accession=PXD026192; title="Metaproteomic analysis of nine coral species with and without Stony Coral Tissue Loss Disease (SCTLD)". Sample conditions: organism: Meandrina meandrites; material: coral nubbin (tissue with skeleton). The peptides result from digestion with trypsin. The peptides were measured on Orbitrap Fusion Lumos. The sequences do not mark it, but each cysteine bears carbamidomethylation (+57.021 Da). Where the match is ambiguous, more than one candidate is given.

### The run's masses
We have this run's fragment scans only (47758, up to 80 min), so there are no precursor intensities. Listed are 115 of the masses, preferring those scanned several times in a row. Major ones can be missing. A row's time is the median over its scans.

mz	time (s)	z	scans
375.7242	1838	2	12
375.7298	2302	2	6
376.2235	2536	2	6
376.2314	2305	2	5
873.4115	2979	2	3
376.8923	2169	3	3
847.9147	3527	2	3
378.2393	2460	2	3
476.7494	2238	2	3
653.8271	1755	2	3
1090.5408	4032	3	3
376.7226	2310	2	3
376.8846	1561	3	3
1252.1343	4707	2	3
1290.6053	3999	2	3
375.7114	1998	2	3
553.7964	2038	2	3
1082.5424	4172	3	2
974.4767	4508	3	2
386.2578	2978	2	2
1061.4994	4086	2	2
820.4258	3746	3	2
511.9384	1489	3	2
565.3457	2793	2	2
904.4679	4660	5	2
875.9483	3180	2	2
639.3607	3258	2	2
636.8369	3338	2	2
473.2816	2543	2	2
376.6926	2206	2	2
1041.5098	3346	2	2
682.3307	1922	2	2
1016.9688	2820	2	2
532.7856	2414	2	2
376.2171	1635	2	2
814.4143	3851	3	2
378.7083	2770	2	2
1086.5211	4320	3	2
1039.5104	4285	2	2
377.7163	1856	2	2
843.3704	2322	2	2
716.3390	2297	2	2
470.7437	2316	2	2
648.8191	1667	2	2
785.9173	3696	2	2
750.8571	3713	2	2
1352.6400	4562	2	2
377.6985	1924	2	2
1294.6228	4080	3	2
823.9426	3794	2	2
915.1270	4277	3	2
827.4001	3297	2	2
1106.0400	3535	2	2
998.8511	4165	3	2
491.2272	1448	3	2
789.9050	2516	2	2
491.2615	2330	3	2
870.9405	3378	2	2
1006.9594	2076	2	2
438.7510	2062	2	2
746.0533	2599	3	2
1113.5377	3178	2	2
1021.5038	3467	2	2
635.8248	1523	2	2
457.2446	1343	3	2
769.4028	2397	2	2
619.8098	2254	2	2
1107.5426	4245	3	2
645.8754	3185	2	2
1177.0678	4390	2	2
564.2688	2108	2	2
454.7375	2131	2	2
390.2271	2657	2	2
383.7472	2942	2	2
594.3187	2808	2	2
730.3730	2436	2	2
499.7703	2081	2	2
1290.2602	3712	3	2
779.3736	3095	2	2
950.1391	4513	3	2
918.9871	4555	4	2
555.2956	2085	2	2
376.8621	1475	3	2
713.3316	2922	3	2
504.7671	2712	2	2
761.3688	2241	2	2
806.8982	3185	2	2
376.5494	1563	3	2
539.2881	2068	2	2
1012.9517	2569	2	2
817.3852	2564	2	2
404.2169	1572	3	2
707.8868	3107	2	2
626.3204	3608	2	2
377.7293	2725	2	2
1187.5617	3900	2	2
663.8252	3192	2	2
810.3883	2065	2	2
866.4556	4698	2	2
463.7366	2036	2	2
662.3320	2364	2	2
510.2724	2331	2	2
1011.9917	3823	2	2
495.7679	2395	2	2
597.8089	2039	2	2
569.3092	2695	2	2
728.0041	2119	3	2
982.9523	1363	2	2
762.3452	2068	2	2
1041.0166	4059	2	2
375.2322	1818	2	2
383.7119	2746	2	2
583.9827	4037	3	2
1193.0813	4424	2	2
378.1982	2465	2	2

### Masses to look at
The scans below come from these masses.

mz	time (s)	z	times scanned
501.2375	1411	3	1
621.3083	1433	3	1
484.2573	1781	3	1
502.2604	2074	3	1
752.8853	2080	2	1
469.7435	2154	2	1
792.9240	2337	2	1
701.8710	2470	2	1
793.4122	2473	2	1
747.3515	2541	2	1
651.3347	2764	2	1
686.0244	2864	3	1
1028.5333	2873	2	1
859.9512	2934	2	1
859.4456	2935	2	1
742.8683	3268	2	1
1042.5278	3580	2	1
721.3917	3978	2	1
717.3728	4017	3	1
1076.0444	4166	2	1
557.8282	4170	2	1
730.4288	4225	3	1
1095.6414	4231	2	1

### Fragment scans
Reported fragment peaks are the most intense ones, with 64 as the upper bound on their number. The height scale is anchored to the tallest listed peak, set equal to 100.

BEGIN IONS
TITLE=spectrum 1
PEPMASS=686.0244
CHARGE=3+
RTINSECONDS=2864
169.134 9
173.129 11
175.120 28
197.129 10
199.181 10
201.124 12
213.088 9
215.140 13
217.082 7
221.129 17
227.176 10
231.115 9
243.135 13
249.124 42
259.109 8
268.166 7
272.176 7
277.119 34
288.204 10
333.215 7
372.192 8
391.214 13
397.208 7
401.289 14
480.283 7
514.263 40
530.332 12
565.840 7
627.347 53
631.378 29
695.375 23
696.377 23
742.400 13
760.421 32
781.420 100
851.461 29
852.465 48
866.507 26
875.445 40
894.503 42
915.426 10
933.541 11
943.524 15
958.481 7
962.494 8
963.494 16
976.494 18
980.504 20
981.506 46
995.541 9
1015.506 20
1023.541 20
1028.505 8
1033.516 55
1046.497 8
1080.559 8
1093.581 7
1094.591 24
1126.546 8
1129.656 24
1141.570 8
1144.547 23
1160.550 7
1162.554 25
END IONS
Sequence: IREDLPGLEGTDETELIR [0.99]
Ions assigned: y1 +R (175.120), y2 +I (288.204), y3 +L (401.289), y4 +E (530.332), y5 +T (631.378), y6 +E (760.421), y7 +D (875.445), y8 +T (976.494), y9 +G (1033.516), y10 +E (1162.554), b4 (514.263), b5 +L (627.347), b7 +PG (781.420), b7++ (391.214), b8 +L (894.503), b9 +E (1023.541), b10 +G (1080.559), y6-H2O (742.400), y8-H2O (958.481), y9-H2O (1015.506), y10-H2O (1144.547), b4-NH3++ (249.124), a8 (866.507), int. LI-CO (199.181), int. LE-CO (215.140), int. TD (217.082), int. LI (227.176), int. LE (243.135), int. LPG (268.166), int. PGLE (397.208)

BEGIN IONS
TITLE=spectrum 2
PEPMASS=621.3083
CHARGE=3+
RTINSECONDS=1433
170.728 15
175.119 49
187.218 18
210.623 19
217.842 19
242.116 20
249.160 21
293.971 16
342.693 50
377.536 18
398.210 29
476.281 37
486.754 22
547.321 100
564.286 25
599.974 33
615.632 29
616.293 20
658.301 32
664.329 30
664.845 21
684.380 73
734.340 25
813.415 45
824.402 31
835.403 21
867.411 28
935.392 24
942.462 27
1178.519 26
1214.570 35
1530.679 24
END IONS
Sequence: KSTAM(+15.99)LSNAEEHATLSR [0.99]
Ions assigned: y1 +R (175.119), y4 +TLS (476.281), y5 +A (547.321), y6 +H (684.380), y6++ (342.693), y7 +E (813.415), y8 +E (942.462), y11 +SNA (1214.570), y12++ +L (664.329), y16++ (867.411), b11 (1178.519), b12++ +H (658.301), y7-H2O++ (398.210), b16-H2O++ (835.403), precursor-CH4SO+++ (599.974), precursor-NH3+++ (615.632)

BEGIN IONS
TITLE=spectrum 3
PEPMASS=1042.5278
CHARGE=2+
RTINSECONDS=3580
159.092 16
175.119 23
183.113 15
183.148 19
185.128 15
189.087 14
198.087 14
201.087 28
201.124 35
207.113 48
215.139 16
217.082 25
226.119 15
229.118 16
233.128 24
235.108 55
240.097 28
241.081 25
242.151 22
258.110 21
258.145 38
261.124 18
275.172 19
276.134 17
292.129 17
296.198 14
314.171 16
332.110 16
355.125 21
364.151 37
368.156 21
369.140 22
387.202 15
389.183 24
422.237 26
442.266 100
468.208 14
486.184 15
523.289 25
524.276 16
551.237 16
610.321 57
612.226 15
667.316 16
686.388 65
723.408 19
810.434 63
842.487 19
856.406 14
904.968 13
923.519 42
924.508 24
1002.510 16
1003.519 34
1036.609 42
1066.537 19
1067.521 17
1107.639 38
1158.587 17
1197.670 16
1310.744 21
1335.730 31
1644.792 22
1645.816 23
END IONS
Sequence: YAEEQQDLALLSISTFQK [0.99]
Ions assigned: y2 +QK (275.172), y3 +F (422.237), y4 +T (523.289), y5 +S (610.321), y6 +I (723.408), y7 +S (810.434), y8 +L (923.519), y9 +L (1036.609), y10 +A (1107.639), b2 +YA (235.108), b3 +E (364.151), y2-NH3 (258.145), b15-H2O (1644.792), b15-NH3 (1645.816), a2 (207.113)

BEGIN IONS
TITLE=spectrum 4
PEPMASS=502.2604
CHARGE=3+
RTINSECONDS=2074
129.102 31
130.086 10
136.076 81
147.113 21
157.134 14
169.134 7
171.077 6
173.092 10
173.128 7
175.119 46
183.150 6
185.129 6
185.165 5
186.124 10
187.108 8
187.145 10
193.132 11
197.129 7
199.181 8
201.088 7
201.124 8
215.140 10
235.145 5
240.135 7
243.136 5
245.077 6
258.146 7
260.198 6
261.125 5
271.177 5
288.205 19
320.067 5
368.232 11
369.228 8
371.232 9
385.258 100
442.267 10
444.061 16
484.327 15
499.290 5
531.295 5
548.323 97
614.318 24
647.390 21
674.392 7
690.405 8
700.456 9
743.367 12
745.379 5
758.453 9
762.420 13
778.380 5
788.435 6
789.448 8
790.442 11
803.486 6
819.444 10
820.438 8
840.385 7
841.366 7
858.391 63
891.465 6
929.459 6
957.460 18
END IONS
Sequence: KELAGDEDVYPLR [0.99]
Ions assigned: y1 +R (175.119), y2 +L (288.205), y3 +P (385.258), y3++ (193.132), y4 +Y (548.323), y5 +V (647.390), y6 +D (762.420), y7 +E (891.465), b2 +KE (258.146), b3 +L (371.232), b4 +A (442.267), b5 +G (499.290), b6 +D (614.318), b7 +E (743.367), b8 +D (858.391), b9 +V (957.460), y2-NH3 (271.177), y3-NH3 (368.232), y4-NH3 (531.295), b2-H2O (240.135), b8-H2O (840.385), b8-NH3 (841.366), a9 (929.459), int. LA-CO (157.134), int. LA (185.129), int. EL-CO (215.140), int. EL (243.136), int. DE (245.077), int. YP (261.125), immonium Y (136.076)

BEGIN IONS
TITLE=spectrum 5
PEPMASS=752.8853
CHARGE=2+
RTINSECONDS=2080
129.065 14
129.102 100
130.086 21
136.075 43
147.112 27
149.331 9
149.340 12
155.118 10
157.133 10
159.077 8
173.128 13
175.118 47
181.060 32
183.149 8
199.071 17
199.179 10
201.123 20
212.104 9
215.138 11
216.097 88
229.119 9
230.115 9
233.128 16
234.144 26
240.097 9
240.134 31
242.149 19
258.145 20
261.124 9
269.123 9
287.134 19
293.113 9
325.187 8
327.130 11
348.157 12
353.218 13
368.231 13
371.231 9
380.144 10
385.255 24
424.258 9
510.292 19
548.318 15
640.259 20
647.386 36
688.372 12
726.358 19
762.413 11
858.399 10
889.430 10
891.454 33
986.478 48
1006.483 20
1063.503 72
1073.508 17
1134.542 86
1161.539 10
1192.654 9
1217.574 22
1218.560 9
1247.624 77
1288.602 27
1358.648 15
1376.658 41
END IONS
The same neutral mass as scan 4, in a different charge state and at about the same time. Shared peaks include that scan's b2, b3, y1, y3, y4, y5, y6 and y7.
Sequence: KELAGDEDVYPLR [0.99]
Ions assigned: y1 +R (175.118), y3 +PL (385.255), y4 +Y (548.318), y5 +V (647.386), y6 +D (762.413), y7 +E (891.454), y8 +D (1006.483), y9 +G (1063.503), y10 +A (1134.542), y11 +L (1247.624), y12 +E (1376.658), b2 +KE (258.145), b3 +L (371.231), b11 (1217.574), y3-NH3 (368.231), y12-H2O (1358.648), b2-H2O (240.134), b3-H2O (353.218), b4-H2O (424.258), int. AG (129.065), int. YP-CO (233.128), int. LAG (242.149), int. YP (261.124), immonium Y (136.075)

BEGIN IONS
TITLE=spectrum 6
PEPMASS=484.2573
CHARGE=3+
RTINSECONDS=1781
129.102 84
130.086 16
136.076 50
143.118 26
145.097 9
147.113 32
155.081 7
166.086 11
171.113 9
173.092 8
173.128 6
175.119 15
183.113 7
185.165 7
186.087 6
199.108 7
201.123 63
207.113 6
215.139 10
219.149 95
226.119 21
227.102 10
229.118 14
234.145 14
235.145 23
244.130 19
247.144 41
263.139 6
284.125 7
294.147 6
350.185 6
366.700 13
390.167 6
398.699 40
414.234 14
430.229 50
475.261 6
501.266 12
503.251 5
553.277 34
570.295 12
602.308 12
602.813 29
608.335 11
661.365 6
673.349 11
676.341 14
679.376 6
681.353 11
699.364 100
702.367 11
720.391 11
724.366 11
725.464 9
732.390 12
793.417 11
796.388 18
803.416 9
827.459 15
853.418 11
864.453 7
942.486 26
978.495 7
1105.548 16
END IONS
Sequence: VFVYDKPTAPGEK [0.99]
Ions assigned: y1 +K (147.113), y4 +PGE (430.229), y5 +A (501.266), y6 +T (602.308), y7 +P (699.364), y7++ (350.185), y8 +K (827.459), y8++ (414.234), y9 +D (942.486), y10 +Y (1105.548), y10++ (553.277), y11++ +V (602.813), y12++ +F (676.341), b2 +VF (247.144), y1-H2O (129.102), y1-NH3 (130.086), y7-H2O (681.353), a2 (219.149), int. TA-CO (145.097), int. PG (155.081), int. PT-CO (171.113), int. TA (173.092), int. PT (199.108), int. APG (226.119), int. VY-CO (235.145), int. DK (244.130), int. VY (263.139), int. PGE (284.125), immonium Y (136.076)

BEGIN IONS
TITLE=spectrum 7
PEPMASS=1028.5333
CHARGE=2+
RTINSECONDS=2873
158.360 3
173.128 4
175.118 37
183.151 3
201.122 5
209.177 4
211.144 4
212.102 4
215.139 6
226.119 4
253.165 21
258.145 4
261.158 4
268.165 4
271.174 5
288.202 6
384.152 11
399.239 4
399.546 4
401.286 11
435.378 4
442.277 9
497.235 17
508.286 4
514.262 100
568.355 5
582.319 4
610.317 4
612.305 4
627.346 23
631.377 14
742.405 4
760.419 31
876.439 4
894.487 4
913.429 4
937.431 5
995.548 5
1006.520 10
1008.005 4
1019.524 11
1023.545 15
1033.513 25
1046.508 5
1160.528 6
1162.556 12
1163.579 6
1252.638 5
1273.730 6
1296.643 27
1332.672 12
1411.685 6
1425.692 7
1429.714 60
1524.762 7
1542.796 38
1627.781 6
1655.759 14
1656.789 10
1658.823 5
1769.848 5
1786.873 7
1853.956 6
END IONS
Same neutral mass as scan 1, at another charge and at about the same time. The peaks in common include that scan's b9, y1, y2, y3, y5, y6, y9 and y10.
Sequence: IREDLPGLEGTDETELIR [0.99]
Ions assigned: y1 +R (175.118), y2 +I (288.202), y3 +L (401.286), y5 +TE (631.377), y6 +E (760.419), y9 +GTD (1033.513), y10 +E (1162.556), y12 +GL (1332.672), y13 +P (1429.714), y14 +L (1542.796), y16 +ED (1786.873), b3 +IRE (399.239), b4 +D (514.262), b5 +L (627.346), b9 (1023.545), b12 +GTD (1296.643), b13 +E (1425.692), b15 +TE (1655.759), y2-NH3 (271.174), y6-H2O (742.405), y16-NH3 (1769.848), b2-NH3 (253.165), b4-NH3 (497.235), b5-NH3 (610.317), b9-NH3 (1006.520), a9 (995.548), a15 (1627.781), precursor-H2O++ (1019.524), int. LP-CO (183.151), int. LP (211.144), int. LPG (268.165)

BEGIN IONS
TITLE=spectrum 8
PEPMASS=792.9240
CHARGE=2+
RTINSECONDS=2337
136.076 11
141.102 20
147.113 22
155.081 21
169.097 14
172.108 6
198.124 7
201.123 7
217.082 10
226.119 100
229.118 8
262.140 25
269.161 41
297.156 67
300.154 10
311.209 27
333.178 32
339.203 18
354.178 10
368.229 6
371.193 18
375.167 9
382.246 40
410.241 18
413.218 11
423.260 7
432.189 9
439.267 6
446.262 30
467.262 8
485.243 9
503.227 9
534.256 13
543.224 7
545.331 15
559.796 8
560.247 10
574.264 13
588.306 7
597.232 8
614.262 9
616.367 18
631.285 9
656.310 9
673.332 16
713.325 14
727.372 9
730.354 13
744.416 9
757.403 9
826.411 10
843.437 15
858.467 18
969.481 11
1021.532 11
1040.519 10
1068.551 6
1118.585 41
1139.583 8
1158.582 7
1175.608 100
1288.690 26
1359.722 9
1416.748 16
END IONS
Sequence: APGAIGPYNQAVIADK [0.99]
Ions assigned: y1 +K (147.113), y2 +D (262.140), y3 +A (333.178), y4 +I (446.262), y5 +V (545.331), y6 +A (616.367), y8 +NQ (858.467), y9 +Y (1021.532), y10 +P (1118.585), y10++ (559.796), y11 +G (1175.608), y11++ (588.306), y12 +I (1288.690), y13 +A (1359.722), y14 +G (1416.748), y15++ +P (757.403), b2 +AP (169.097), b3 +G (226.119), b4 +A (297.156), b5 +I (410.241), b6 +G (467.262), b8 +PY (727.372), b10 +NQ (969.481), b11 +A (1040.519), b12 +V (1139.583), y11-NH3 (1158.582), a2 (141.102), a3 (198.124), a4 (269.161), a5 (382.246), a6 (439.267), int. PG (155.081), int. IAD (300.154), int. PGAI (339.203), int. PYN (375.167), int. GPYN (432.189), int. PYNQ (503.227), int. PYNQA (574.264), int. PYNQAV (673.332), immonium Y (136.076)

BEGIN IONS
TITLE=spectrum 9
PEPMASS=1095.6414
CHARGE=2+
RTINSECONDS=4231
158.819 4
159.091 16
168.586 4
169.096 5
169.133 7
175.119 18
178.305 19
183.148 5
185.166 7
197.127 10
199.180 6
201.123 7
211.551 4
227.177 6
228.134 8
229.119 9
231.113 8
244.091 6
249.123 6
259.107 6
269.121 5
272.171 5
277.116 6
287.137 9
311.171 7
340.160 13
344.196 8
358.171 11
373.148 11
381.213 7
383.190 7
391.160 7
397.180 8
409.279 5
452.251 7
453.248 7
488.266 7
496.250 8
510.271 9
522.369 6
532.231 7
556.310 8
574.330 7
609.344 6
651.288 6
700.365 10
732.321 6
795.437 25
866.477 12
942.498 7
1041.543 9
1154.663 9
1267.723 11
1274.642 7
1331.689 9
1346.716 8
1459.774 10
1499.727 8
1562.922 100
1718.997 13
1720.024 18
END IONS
Sequence: SAAGAIGVPVVLLVLEGGPNTVR picked at isotope +1 [0.90]
Ions assigned: y1 +R (175.119), y7 (700.365), y9 +LE (942.498), y11 +LV (1154.663), y12 +L (1267.723), y15 +PVV (1562.922), y17 +GV (1718.997), b4 (287.137), b5 +A (358.171), b4-H2O (269.121), b5-H2O (340.160), b6-H2O (453.248), b7-H2O (510.271), b8-H2O (609.344), int. EGG (244.091), int. PVVL (409.279)

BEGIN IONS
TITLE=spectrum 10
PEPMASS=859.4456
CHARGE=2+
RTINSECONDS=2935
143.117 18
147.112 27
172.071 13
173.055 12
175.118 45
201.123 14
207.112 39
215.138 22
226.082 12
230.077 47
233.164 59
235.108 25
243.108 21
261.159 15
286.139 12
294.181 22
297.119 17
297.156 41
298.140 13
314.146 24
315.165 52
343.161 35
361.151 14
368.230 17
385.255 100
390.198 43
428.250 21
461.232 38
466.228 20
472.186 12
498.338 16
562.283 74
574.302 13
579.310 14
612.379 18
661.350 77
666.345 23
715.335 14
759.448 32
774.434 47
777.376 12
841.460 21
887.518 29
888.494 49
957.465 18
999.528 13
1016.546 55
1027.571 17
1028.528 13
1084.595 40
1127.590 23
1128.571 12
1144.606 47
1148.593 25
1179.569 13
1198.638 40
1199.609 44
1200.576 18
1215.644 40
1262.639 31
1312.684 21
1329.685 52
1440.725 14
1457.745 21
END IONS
Sequence: FIQNAQQEFNIPIR [0.90]
Ions assigned: y1 +R (175.118), y3 +PI (385.255), y4 +I (498.338), y5 +N (612.379), y6 +F (759.448), y7 +E (888.494), y8 +Q (1016.546), y9 +Q (1144.606), y10 +A (1215.644), y11 +N (1329.685), y12 +Q (1457.745), b2 +FI (261.159), b5 +QNA (574.302), y3-NH3 (368.230), y8-NH3 (999.528), y9-NH3 (1127.590), y12-NH3 (1440.725), a2 (233.164), int. QNA (314.146)

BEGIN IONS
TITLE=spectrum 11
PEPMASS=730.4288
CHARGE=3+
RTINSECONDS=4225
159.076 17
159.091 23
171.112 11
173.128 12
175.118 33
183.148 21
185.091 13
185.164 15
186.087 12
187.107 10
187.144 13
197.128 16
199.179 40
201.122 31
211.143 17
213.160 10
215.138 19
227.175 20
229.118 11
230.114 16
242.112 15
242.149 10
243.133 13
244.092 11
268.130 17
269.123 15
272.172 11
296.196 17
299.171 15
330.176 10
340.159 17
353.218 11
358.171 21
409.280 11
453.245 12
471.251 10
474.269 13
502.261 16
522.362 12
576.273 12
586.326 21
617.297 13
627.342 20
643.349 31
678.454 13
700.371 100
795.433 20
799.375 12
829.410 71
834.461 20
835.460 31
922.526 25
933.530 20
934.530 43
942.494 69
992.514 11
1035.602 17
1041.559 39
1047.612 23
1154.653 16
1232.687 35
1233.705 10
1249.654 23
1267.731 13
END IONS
Sequence: SAAGAIGVPVVLLVLEGGPNTVR [0.99]
Ions assigned: y1 +R (175.118), y5 (586.326), y6 +G (643.349), y7 +G (700.371), y8 +E (829.410), y9 +L (942.494), y10 +V (1041.559), y11 +L (1154.653), y12 +L (1267.731), b2 +SA (159.076), b3 +A (230.114), b5 +GA (358.171), b6 +I (471.251), b8 +GV (627.342), b11 +PVV (922.526), b12 +L (1035.602), b4-H2O (269.123), b5-H2O (340.159), b6-H2O (453.245), a5 (330.176), int. IG (171.112), int. TV-CO (173.128), int. VL-CO (185.164), int. VP (197.128), int. LL-CO (199.179), int. TV (201.122), int. VL (213.160), int. LE-CO (215.138), int. LL (227.175), int. GAI (242.149), int. LE (243.133), int. EGG (244.092), int. VPV (296.196), int. GAIG (299.171), int. GVPV (353.218), int. PVVL (409.280), int. PVVLL (522.362)

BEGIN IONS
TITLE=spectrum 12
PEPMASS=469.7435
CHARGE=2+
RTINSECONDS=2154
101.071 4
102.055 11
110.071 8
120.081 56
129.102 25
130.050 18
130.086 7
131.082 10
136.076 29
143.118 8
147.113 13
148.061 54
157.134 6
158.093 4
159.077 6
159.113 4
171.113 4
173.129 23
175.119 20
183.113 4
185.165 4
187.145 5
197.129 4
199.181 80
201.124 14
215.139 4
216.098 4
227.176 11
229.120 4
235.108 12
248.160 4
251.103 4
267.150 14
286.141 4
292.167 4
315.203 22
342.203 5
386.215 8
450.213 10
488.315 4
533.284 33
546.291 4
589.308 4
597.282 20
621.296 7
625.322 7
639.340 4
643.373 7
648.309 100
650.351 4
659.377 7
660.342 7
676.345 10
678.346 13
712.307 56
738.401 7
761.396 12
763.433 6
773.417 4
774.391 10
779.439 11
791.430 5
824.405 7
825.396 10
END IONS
Sequence: LIDFGM(+15.99)AR [0.99]
Ions assigned: y1 +R (175.119), y4 +GM(+15.99)A (450.213), y5 +F (597.282), y6 +D (712.307), y7 +I (825.396), b2 +LI (227.176), b3 +D (342.203), b5 +FG (546.291), y1-NH3 (158.093), y4-CH4SO (386.215), y5-CH4SO (533.284), y6-CH4SO (648.309), y7-CH4SO (761.396), a2 (199.181), immonium F (120.081)

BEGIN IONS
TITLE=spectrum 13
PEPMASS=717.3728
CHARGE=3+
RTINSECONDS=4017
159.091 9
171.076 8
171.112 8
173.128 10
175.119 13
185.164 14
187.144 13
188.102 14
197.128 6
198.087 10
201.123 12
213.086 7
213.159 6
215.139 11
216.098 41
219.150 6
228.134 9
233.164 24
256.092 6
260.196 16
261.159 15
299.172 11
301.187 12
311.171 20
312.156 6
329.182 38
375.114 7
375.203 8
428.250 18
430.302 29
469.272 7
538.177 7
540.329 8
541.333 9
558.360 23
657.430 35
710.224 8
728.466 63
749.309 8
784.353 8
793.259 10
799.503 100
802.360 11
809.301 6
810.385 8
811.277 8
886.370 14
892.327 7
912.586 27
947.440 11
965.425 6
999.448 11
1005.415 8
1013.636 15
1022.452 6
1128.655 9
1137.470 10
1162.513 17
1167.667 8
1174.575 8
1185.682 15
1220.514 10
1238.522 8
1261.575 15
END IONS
Sequence: NTLVGSDDYGDTLAAVQGLLK [0.99]
Ions assigned: y2 +LK (260.196), y3++ +L (187.144), y4 +G (430.302), y5 +Q (558.360), y6 +V (657.430), y7 +A (728.466), y8 +A (799.503), y9 +L (912.586), y10 +T (1013.636), y11 +D (1128.655), y12 +G (1185.682), b2 +NT (216.098), b3 +L (329.182), b4 +V (428.250), b8 (802.360), b9 +Y (965.425), b11 +GD (1137.470), b12 +T (1238.522), y5-NH3 (541.333), y12-H2O (1167.667), b2-H2O (198.087), b3-H2O (311.171), b3-NH3 (312.156), b8-H2O (784.353), b10-NH3 (1005.415), b12-H2O (1220.514), a2 (188.102), a3 (301.187), int. AV (171.112), int. LV-CO (185.164), int. TL-H2O (197.128), int. LV (213.159), int. TL (215.139), int. VQ (228.134), int. AVQ (299.172), int. GSDD (375.114)

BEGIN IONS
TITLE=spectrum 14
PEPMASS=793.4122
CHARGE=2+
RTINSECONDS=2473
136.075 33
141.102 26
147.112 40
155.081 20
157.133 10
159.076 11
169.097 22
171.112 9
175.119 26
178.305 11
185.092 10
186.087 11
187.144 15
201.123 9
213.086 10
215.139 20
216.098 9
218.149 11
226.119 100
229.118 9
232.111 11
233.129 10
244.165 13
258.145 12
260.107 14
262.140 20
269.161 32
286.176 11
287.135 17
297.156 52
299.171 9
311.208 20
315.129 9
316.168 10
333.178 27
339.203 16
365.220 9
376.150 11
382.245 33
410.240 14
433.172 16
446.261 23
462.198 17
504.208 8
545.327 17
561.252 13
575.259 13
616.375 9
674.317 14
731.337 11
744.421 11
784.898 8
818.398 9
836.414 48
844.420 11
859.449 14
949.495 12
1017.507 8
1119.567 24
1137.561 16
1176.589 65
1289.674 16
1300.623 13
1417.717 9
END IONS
Relative to scan 8, the neutral mass is about 0.98 Da heavier. Shared peaks include scan 8's b3, b4, b5, y1, y2, y3, y4 and y5. Shifted by that mass: that scan's y8 to 859.449, y10 to 1119.567, y11 to 1176.589, y12 to 1289.674.
Sequence: APGAIGPYN(+0.98)QAVIADK [0.98]
Ions assigned: y1 +K (147.112), y2 +D (262.140), y3 +A (333.178), y4 +I (446.261), y5 +V (545.327), y7 +QA (744.421), y8 +N(+0.98) (859.449), y10 +PY (1119.567), y11 +G (1176.589), y12 +I (1289.674), b2 +AP (169.097), b3 +G (226.119), b4 +A (297.156), b5 +I (410.240), a2 (141.102), a4 (269.161), a5 (382.245), precursor-NH3++ (784.898), int. PG (155.081), int. IG (171.112), int. QAV (299.171), int. N(+0.98)QA (315.129), int. PGAI (339.203), int. PYN(+0.98) (376.150), int. GPYN(+0.98) (433.172), int. PYN(+0.98)Q (504.208), int. PYN(+0.98)QAV (674.317), immonium Y (136.075)

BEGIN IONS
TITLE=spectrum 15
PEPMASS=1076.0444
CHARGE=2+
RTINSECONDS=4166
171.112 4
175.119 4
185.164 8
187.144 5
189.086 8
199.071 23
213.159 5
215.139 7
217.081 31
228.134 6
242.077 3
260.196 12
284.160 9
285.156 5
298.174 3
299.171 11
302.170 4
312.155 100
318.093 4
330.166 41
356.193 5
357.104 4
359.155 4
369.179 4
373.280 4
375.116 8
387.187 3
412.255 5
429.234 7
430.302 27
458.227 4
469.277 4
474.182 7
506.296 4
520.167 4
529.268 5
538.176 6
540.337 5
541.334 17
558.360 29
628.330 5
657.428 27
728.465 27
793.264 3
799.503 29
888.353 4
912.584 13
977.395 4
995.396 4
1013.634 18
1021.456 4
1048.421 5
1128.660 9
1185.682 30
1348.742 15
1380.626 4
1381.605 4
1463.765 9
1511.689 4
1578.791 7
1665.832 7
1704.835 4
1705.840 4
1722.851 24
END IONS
Against scan 13, this peptide measures about 0.98 Da heavier. Recurring here: scan 13's y5, y6, y7, y8, y9, y10, y11 and y12. Moved by the same mass: that scan's b2 to 217.081, b3 to 330.166, b4 to 429.234.
Sequence: N(+0.98)TLVGSDDYGDTLAAVQGLLK [0.98]
Ions assigned: y2 +LK (260.196), y3 +L (373.280), y4 +G (430.302), y5 +Q (558.360), y6 +V (657.428), y7 +A (728.465), y8 +A (799.503), y9 +L (912.584), y10 +T (1013.634), y11 +D (1128.660), y12 +G (1185.682), y13 +Y (1348.742), y14 +D (1463.765), y15 +D (1578.791), y16 +S (1665.832), y17 +G (1722.851), b2 +N(+0.98)T (217.081), b3 +L (330.166), b4 +V (429.234), y5-NH3 (541.334), y17-H2O (1704.835), y17-NH3 (1705.840), b2-H2O (199.071), b3-H2O (312.155), a2 (189.086), a3 (302.170), int. AV (171.112), int. LV-CO (185.164), int. TL-CO (187.144), int. LV (213.159), int. TL (215.139), int. VQ (228.134), int. VQG (285.156), int. AVQ (299.171), int. SDD (318.093), int. AVQG (356.193), int. VGSD (359.155), int. GSDD (375.116), int. GDTL (387.187), int. QGLL (412.255)

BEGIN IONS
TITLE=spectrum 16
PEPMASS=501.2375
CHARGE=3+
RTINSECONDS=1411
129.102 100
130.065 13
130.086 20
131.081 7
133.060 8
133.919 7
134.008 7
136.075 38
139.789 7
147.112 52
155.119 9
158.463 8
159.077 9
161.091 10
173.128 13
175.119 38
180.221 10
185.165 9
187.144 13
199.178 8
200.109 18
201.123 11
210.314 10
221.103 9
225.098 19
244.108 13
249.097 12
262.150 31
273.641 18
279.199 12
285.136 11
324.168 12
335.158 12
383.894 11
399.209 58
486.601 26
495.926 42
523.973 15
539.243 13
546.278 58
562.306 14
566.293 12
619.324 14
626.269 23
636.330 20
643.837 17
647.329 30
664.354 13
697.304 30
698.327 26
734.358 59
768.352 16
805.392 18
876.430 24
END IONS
Sequence: ASSHGWAASTFHSR [0.99]
Ions assigned: y1 +R (175.119), y2 +S (262.150), y3 +H (399.209), y3++ (200.109), y4 +F (546.278), y4++ (273.641), y5 +T (647.329), y5++ (324.168), y6 +S (734.358), y7 +A (805.392), y8 +A (876.430), b2 +AS (159.077), b6 (626.269), b7 +A (697.304), b8 +A (768.352), a2 (131.081), int. SH (225.098), int. GW (244.108), int. FH (285.136)

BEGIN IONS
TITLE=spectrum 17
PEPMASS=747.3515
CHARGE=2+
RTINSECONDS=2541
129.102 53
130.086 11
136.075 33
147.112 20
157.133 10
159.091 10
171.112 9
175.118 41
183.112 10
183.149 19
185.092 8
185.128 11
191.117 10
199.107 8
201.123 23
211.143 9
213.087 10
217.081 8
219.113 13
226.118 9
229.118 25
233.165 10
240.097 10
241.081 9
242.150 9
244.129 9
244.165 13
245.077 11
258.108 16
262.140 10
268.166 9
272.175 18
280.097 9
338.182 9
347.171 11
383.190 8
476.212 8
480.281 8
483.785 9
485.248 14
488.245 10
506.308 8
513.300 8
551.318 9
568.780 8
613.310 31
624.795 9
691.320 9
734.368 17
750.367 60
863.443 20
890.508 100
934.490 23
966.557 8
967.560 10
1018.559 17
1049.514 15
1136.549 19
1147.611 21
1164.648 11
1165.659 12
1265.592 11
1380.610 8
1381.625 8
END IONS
Sequence: LDESN(+0.98)ALHQFYR [0.99]
Ions assigned: y1 +R (175.118), y2 +Y (338.182), y3 +F (485.248), y4 +Q (613.310), y5 +H (750.367), y6 +L (863.443), y7 +A (934.490), y8 +N(+0.98) (1049.514), y9 +S (1136.549), y9++ (568.780), y10 +E (1265.592), y11 +D (1380.610), b2 +LD (229.118), a2 (201.123), immonium Y (136.075), y11 13C (1381.625)

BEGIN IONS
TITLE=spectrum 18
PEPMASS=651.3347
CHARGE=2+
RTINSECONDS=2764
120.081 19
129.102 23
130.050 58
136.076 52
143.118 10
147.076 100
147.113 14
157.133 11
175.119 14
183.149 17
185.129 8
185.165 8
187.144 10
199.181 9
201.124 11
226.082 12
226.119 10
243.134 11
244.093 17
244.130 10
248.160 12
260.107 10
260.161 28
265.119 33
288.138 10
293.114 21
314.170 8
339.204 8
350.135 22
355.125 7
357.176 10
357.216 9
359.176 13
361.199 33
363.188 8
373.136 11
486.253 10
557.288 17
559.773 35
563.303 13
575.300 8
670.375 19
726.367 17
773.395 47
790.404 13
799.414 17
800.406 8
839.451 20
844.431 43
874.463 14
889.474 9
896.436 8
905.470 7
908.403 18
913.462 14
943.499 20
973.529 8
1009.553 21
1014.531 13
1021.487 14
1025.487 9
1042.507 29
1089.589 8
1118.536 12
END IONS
Sequence: YEGILYSIDTK [0.99]
Ions assigned: y1 +K (147.113), y2 +T (248.160), y3 +D (363.188), y5 +SI (563.303), y6 +Y (726.367), y7 +L (839.451), y9 +GI (1009.553), b2 +YE (293.114), b3 +G (350.135), y1-H2O (129.102), a2 (265.119), immonium Y (136.076)

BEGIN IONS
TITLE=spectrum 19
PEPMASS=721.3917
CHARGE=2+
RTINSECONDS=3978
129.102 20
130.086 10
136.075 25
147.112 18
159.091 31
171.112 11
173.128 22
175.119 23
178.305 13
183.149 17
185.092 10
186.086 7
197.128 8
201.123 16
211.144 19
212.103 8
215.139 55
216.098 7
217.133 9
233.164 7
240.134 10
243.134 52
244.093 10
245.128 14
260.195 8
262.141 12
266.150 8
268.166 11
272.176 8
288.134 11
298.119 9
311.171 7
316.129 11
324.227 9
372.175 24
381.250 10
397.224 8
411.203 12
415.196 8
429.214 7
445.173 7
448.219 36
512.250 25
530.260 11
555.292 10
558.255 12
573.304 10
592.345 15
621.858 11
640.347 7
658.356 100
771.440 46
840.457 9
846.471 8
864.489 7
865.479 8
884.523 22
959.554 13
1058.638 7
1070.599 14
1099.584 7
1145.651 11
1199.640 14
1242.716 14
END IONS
Sequence: LEEWILPLWDK [0.99]
Ions assigned: y1 +K (147.112), y2 +D (262.141), y3 +W (448.219), y5 +PL (658.356), y6 +L (771.440), y7 +I (884.523), y8 +W (1070.599), y9 +E (1199.640), b2 +LE (243.134), b3 +E (372.175), b4 +W (558.255), y1-H2O (129.102), y1-NH3 (130.086), y5-H2O (640.347), a2 (215.139), a4 (530.260), int. LP-CO (183.149), int. LP (211.144), int. EW-CO (288.134), int. EW-H2O (298.119), int. EW (316.129), int. ILP (324.227), int. PLW (397.224), int. EWI-H2O (411.203), int. LWD (415.196), int. EWI (429.214), int. EEW (445.173), int. PLWD (512.250), immonium W (159.091)

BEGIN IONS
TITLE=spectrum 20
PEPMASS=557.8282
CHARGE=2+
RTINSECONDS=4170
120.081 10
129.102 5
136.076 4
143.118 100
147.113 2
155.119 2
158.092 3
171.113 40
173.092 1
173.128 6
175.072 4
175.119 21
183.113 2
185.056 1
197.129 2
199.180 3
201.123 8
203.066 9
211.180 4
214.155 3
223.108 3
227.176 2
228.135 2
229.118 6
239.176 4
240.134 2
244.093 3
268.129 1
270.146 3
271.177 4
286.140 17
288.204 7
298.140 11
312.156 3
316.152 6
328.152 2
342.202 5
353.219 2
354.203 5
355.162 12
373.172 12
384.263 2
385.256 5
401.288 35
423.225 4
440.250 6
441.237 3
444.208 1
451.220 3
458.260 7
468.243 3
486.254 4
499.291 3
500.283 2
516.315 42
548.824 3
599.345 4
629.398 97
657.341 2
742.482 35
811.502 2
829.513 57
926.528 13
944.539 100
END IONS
Sequence: GLDSLLDLLR [0.99]
Ions assigned: y1 +R (175.119), y2 +L (288.204), y3 +L (401.288), y4 +D (516.315), y5 +L (629.398), y6 +L (742.482), y7 +S (829.513), y8 +D (944.539), b2 +GL (171.113), b3 +D (286.140), b4 +S (373.172), b5 +L (486.254), b6 +L (599.345), y1-NH3 (158.092), y2-NH3 (271.177), y3-NH3 (384.263), y4-NH3 (499.291), y7-H2O (811.502), y8-H2O (926.528), b3-H2O (268.129), b4-H2O (355.162), b5-H2O (468.243), a2 (143.118), a5 (458.260), precursor-H2O++ (548.824), int. SL-CO (173.128), int. DS-CO (175.072), int. SL-H2O (183.113), int. DS-H2O (185.056), int. LL-CO (199.180), int. SL (201.123), int. DS (203.066), int. LL (227.176), int. LD (229.118), int. LDS-H2O (298.140), int. LDS (316.152), int. LLD (342.202)

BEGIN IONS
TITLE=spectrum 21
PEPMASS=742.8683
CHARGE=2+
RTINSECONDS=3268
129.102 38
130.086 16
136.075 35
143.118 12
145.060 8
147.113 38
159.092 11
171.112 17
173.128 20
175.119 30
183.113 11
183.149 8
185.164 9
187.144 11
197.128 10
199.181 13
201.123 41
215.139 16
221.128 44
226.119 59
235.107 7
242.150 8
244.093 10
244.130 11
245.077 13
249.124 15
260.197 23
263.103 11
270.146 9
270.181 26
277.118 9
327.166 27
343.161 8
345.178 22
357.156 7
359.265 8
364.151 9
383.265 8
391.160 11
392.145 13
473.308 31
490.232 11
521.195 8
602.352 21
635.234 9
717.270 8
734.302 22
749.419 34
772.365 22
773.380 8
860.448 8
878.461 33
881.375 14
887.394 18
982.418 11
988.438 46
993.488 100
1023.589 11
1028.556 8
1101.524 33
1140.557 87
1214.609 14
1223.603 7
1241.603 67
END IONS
Sequence: GSVTFDEFENVIK [0.99]
Ions assigned: y1 +K (147.113), y2 +I (260.197), y3 +V (359.265), y4 +N (473.308), y5 +E (602.352), y6 +F (749.419), y7 +E (878.461), y8 +D (993.488), y9 +F (1140.557), y10 +T (1241.603), b2 +GS (145.060), b3 +V (244.130), b4 +T (345.178), y1-H2O (129.102), y1-NH3 (130.086), y7-H2O (860.448), y10-H2O (1223.603), b3-H2O (226.119), b4-H2O (327.166), int. VT-CO (173.128), int. VT-H2O (183.113), int. VT (201.123), int. TF-CO (221.128), int. FD-CO (235.107), int. EN (244.093), int. DE (245.077), int. TF (249.124), int. FD (263.103), int. EF (277.118), int. ENV (343.161), int. TFD (364.151), int. FEN (391.160), int. FDE (392.145), int. FENV (490.232)

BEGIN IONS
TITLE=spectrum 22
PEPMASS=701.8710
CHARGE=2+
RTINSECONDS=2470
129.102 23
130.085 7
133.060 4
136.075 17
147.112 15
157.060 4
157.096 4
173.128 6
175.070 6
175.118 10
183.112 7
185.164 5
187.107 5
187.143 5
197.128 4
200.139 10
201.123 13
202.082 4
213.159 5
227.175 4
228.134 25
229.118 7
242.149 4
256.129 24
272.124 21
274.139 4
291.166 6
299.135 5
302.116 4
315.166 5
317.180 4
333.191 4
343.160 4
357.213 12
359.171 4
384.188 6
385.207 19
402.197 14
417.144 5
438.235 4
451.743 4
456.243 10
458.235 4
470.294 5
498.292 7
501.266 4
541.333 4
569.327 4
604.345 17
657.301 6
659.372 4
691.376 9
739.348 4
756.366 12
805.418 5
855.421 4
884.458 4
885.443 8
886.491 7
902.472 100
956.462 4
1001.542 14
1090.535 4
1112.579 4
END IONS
Sequence: SSVQVPNSPFNVK [0.99]
Ions assigned: y1 +K (147.112), y5 (604.345), y6 +S (691.376), y7 +N (805.418), y8 +P (902.472), y8++ (451.743), y9 +V (1001.542), b2 +SS (175.070), b3 +V (274.139), b4 +Q (402.197), b5 +V (501.266), y1-H2O (129.102), y1-NH3 (130.085), y8-H2O (884.458), y8-NH3 (885.443), y10-NH3 (1112.579), b2-H2O (157.060), b3-H2O (256.129), b4-H2O (384.188), int. SV (187.107), int. VP (197.128), int. VQ-CO (200.139), int. NS (202.082), int. VQ (228.134), int. PNS (299.135), int. SVQ (315.166), int. PFN (359.171), int. PNSPFN (657.301)

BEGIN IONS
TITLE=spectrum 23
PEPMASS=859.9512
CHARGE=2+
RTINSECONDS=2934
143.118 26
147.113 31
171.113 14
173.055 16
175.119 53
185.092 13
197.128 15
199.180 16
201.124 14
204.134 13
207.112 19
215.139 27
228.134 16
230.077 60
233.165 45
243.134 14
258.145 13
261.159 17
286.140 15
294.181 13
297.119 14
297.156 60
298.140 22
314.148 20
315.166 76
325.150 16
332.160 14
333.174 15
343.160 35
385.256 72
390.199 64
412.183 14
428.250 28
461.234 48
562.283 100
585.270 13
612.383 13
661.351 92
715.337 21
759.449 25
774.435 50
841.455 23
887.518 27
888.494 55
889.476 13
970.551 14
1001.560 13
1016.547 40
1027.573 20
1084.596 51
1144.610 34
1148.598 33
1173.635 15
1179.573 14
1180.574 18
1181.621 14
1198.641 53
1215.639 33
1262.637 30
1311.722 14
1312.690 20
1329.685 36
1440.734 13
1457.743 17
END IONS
Sequence: FIQNAQQEFNIPIR picked at isotope +1 [0.50]; or FIQ(+0.98)NAQQEFNIPIR [0.40]
The 1 Da shift has two readings: isotope or deamidation.
Ions assigned (best match): y1 +R (175.119), y3 +PI (385.256), y5 +NI (612.383), y6 +F (759.449), y7 +E (888.494), y8 +Q (1016.547), y9 +Q (1144.610), y10 +A (1215.639), y11 +N (1329.685), y12 +Q (1457.743), b2 +FI (261.159), y12-NH3 (1440.734), a2 (233.165), int. QNA (314.148)

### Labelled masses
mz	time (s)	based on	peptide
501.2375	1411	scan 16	ASSHGWAASTFHSR
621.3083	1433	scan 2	KSTAM(+15.99)LSNAEEHATLSR
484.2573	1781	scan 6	VFVYDKPTAPGEK
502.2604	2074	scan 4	KELAGDEDVYPLR
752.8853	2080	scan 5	KELAGDEDVYPLR
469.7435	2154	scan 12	LIDFGM(+15.99)AR
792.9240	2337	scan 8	APGAIGPYNQAVIADK
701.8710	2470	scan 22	SSVQVPNSPFNVK
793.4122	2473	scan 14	APGAIGPYN(+0.98)QAVIADK
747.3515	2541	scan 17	LDESN(+0.98)ALHQFYR
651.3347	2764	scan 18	YEGILYSIDTK
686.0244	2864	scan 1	IREDLPGLEGTDETELIR
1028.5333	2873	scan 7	IREDLPGLEGTDETELIR
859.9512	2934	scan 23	FIQNAQQEFNIPIR picked at isotope +1 (uncertain)
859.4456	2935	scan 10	FIQNAQQEFNIPIR
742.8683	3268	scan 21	GSVTFDEFENVIK
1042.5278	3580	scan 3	YAEEQQDLALLSISTFQK
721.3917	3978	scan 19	LEEWILPLWDK
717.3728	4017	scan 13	NTLVGSDDYGDTLAAVQGLLK
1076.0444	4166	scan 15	N(+0.98)TLVGSDDYGDTLAAVQGLLK
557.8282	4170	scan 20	GLDSLLDLLR
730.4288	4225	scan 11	SAAGAIGVPVVLLVLEGGPNTVR
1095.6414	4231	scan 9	SAAGAIGVPVVLLVLEGGPNTVR picked at isotope +1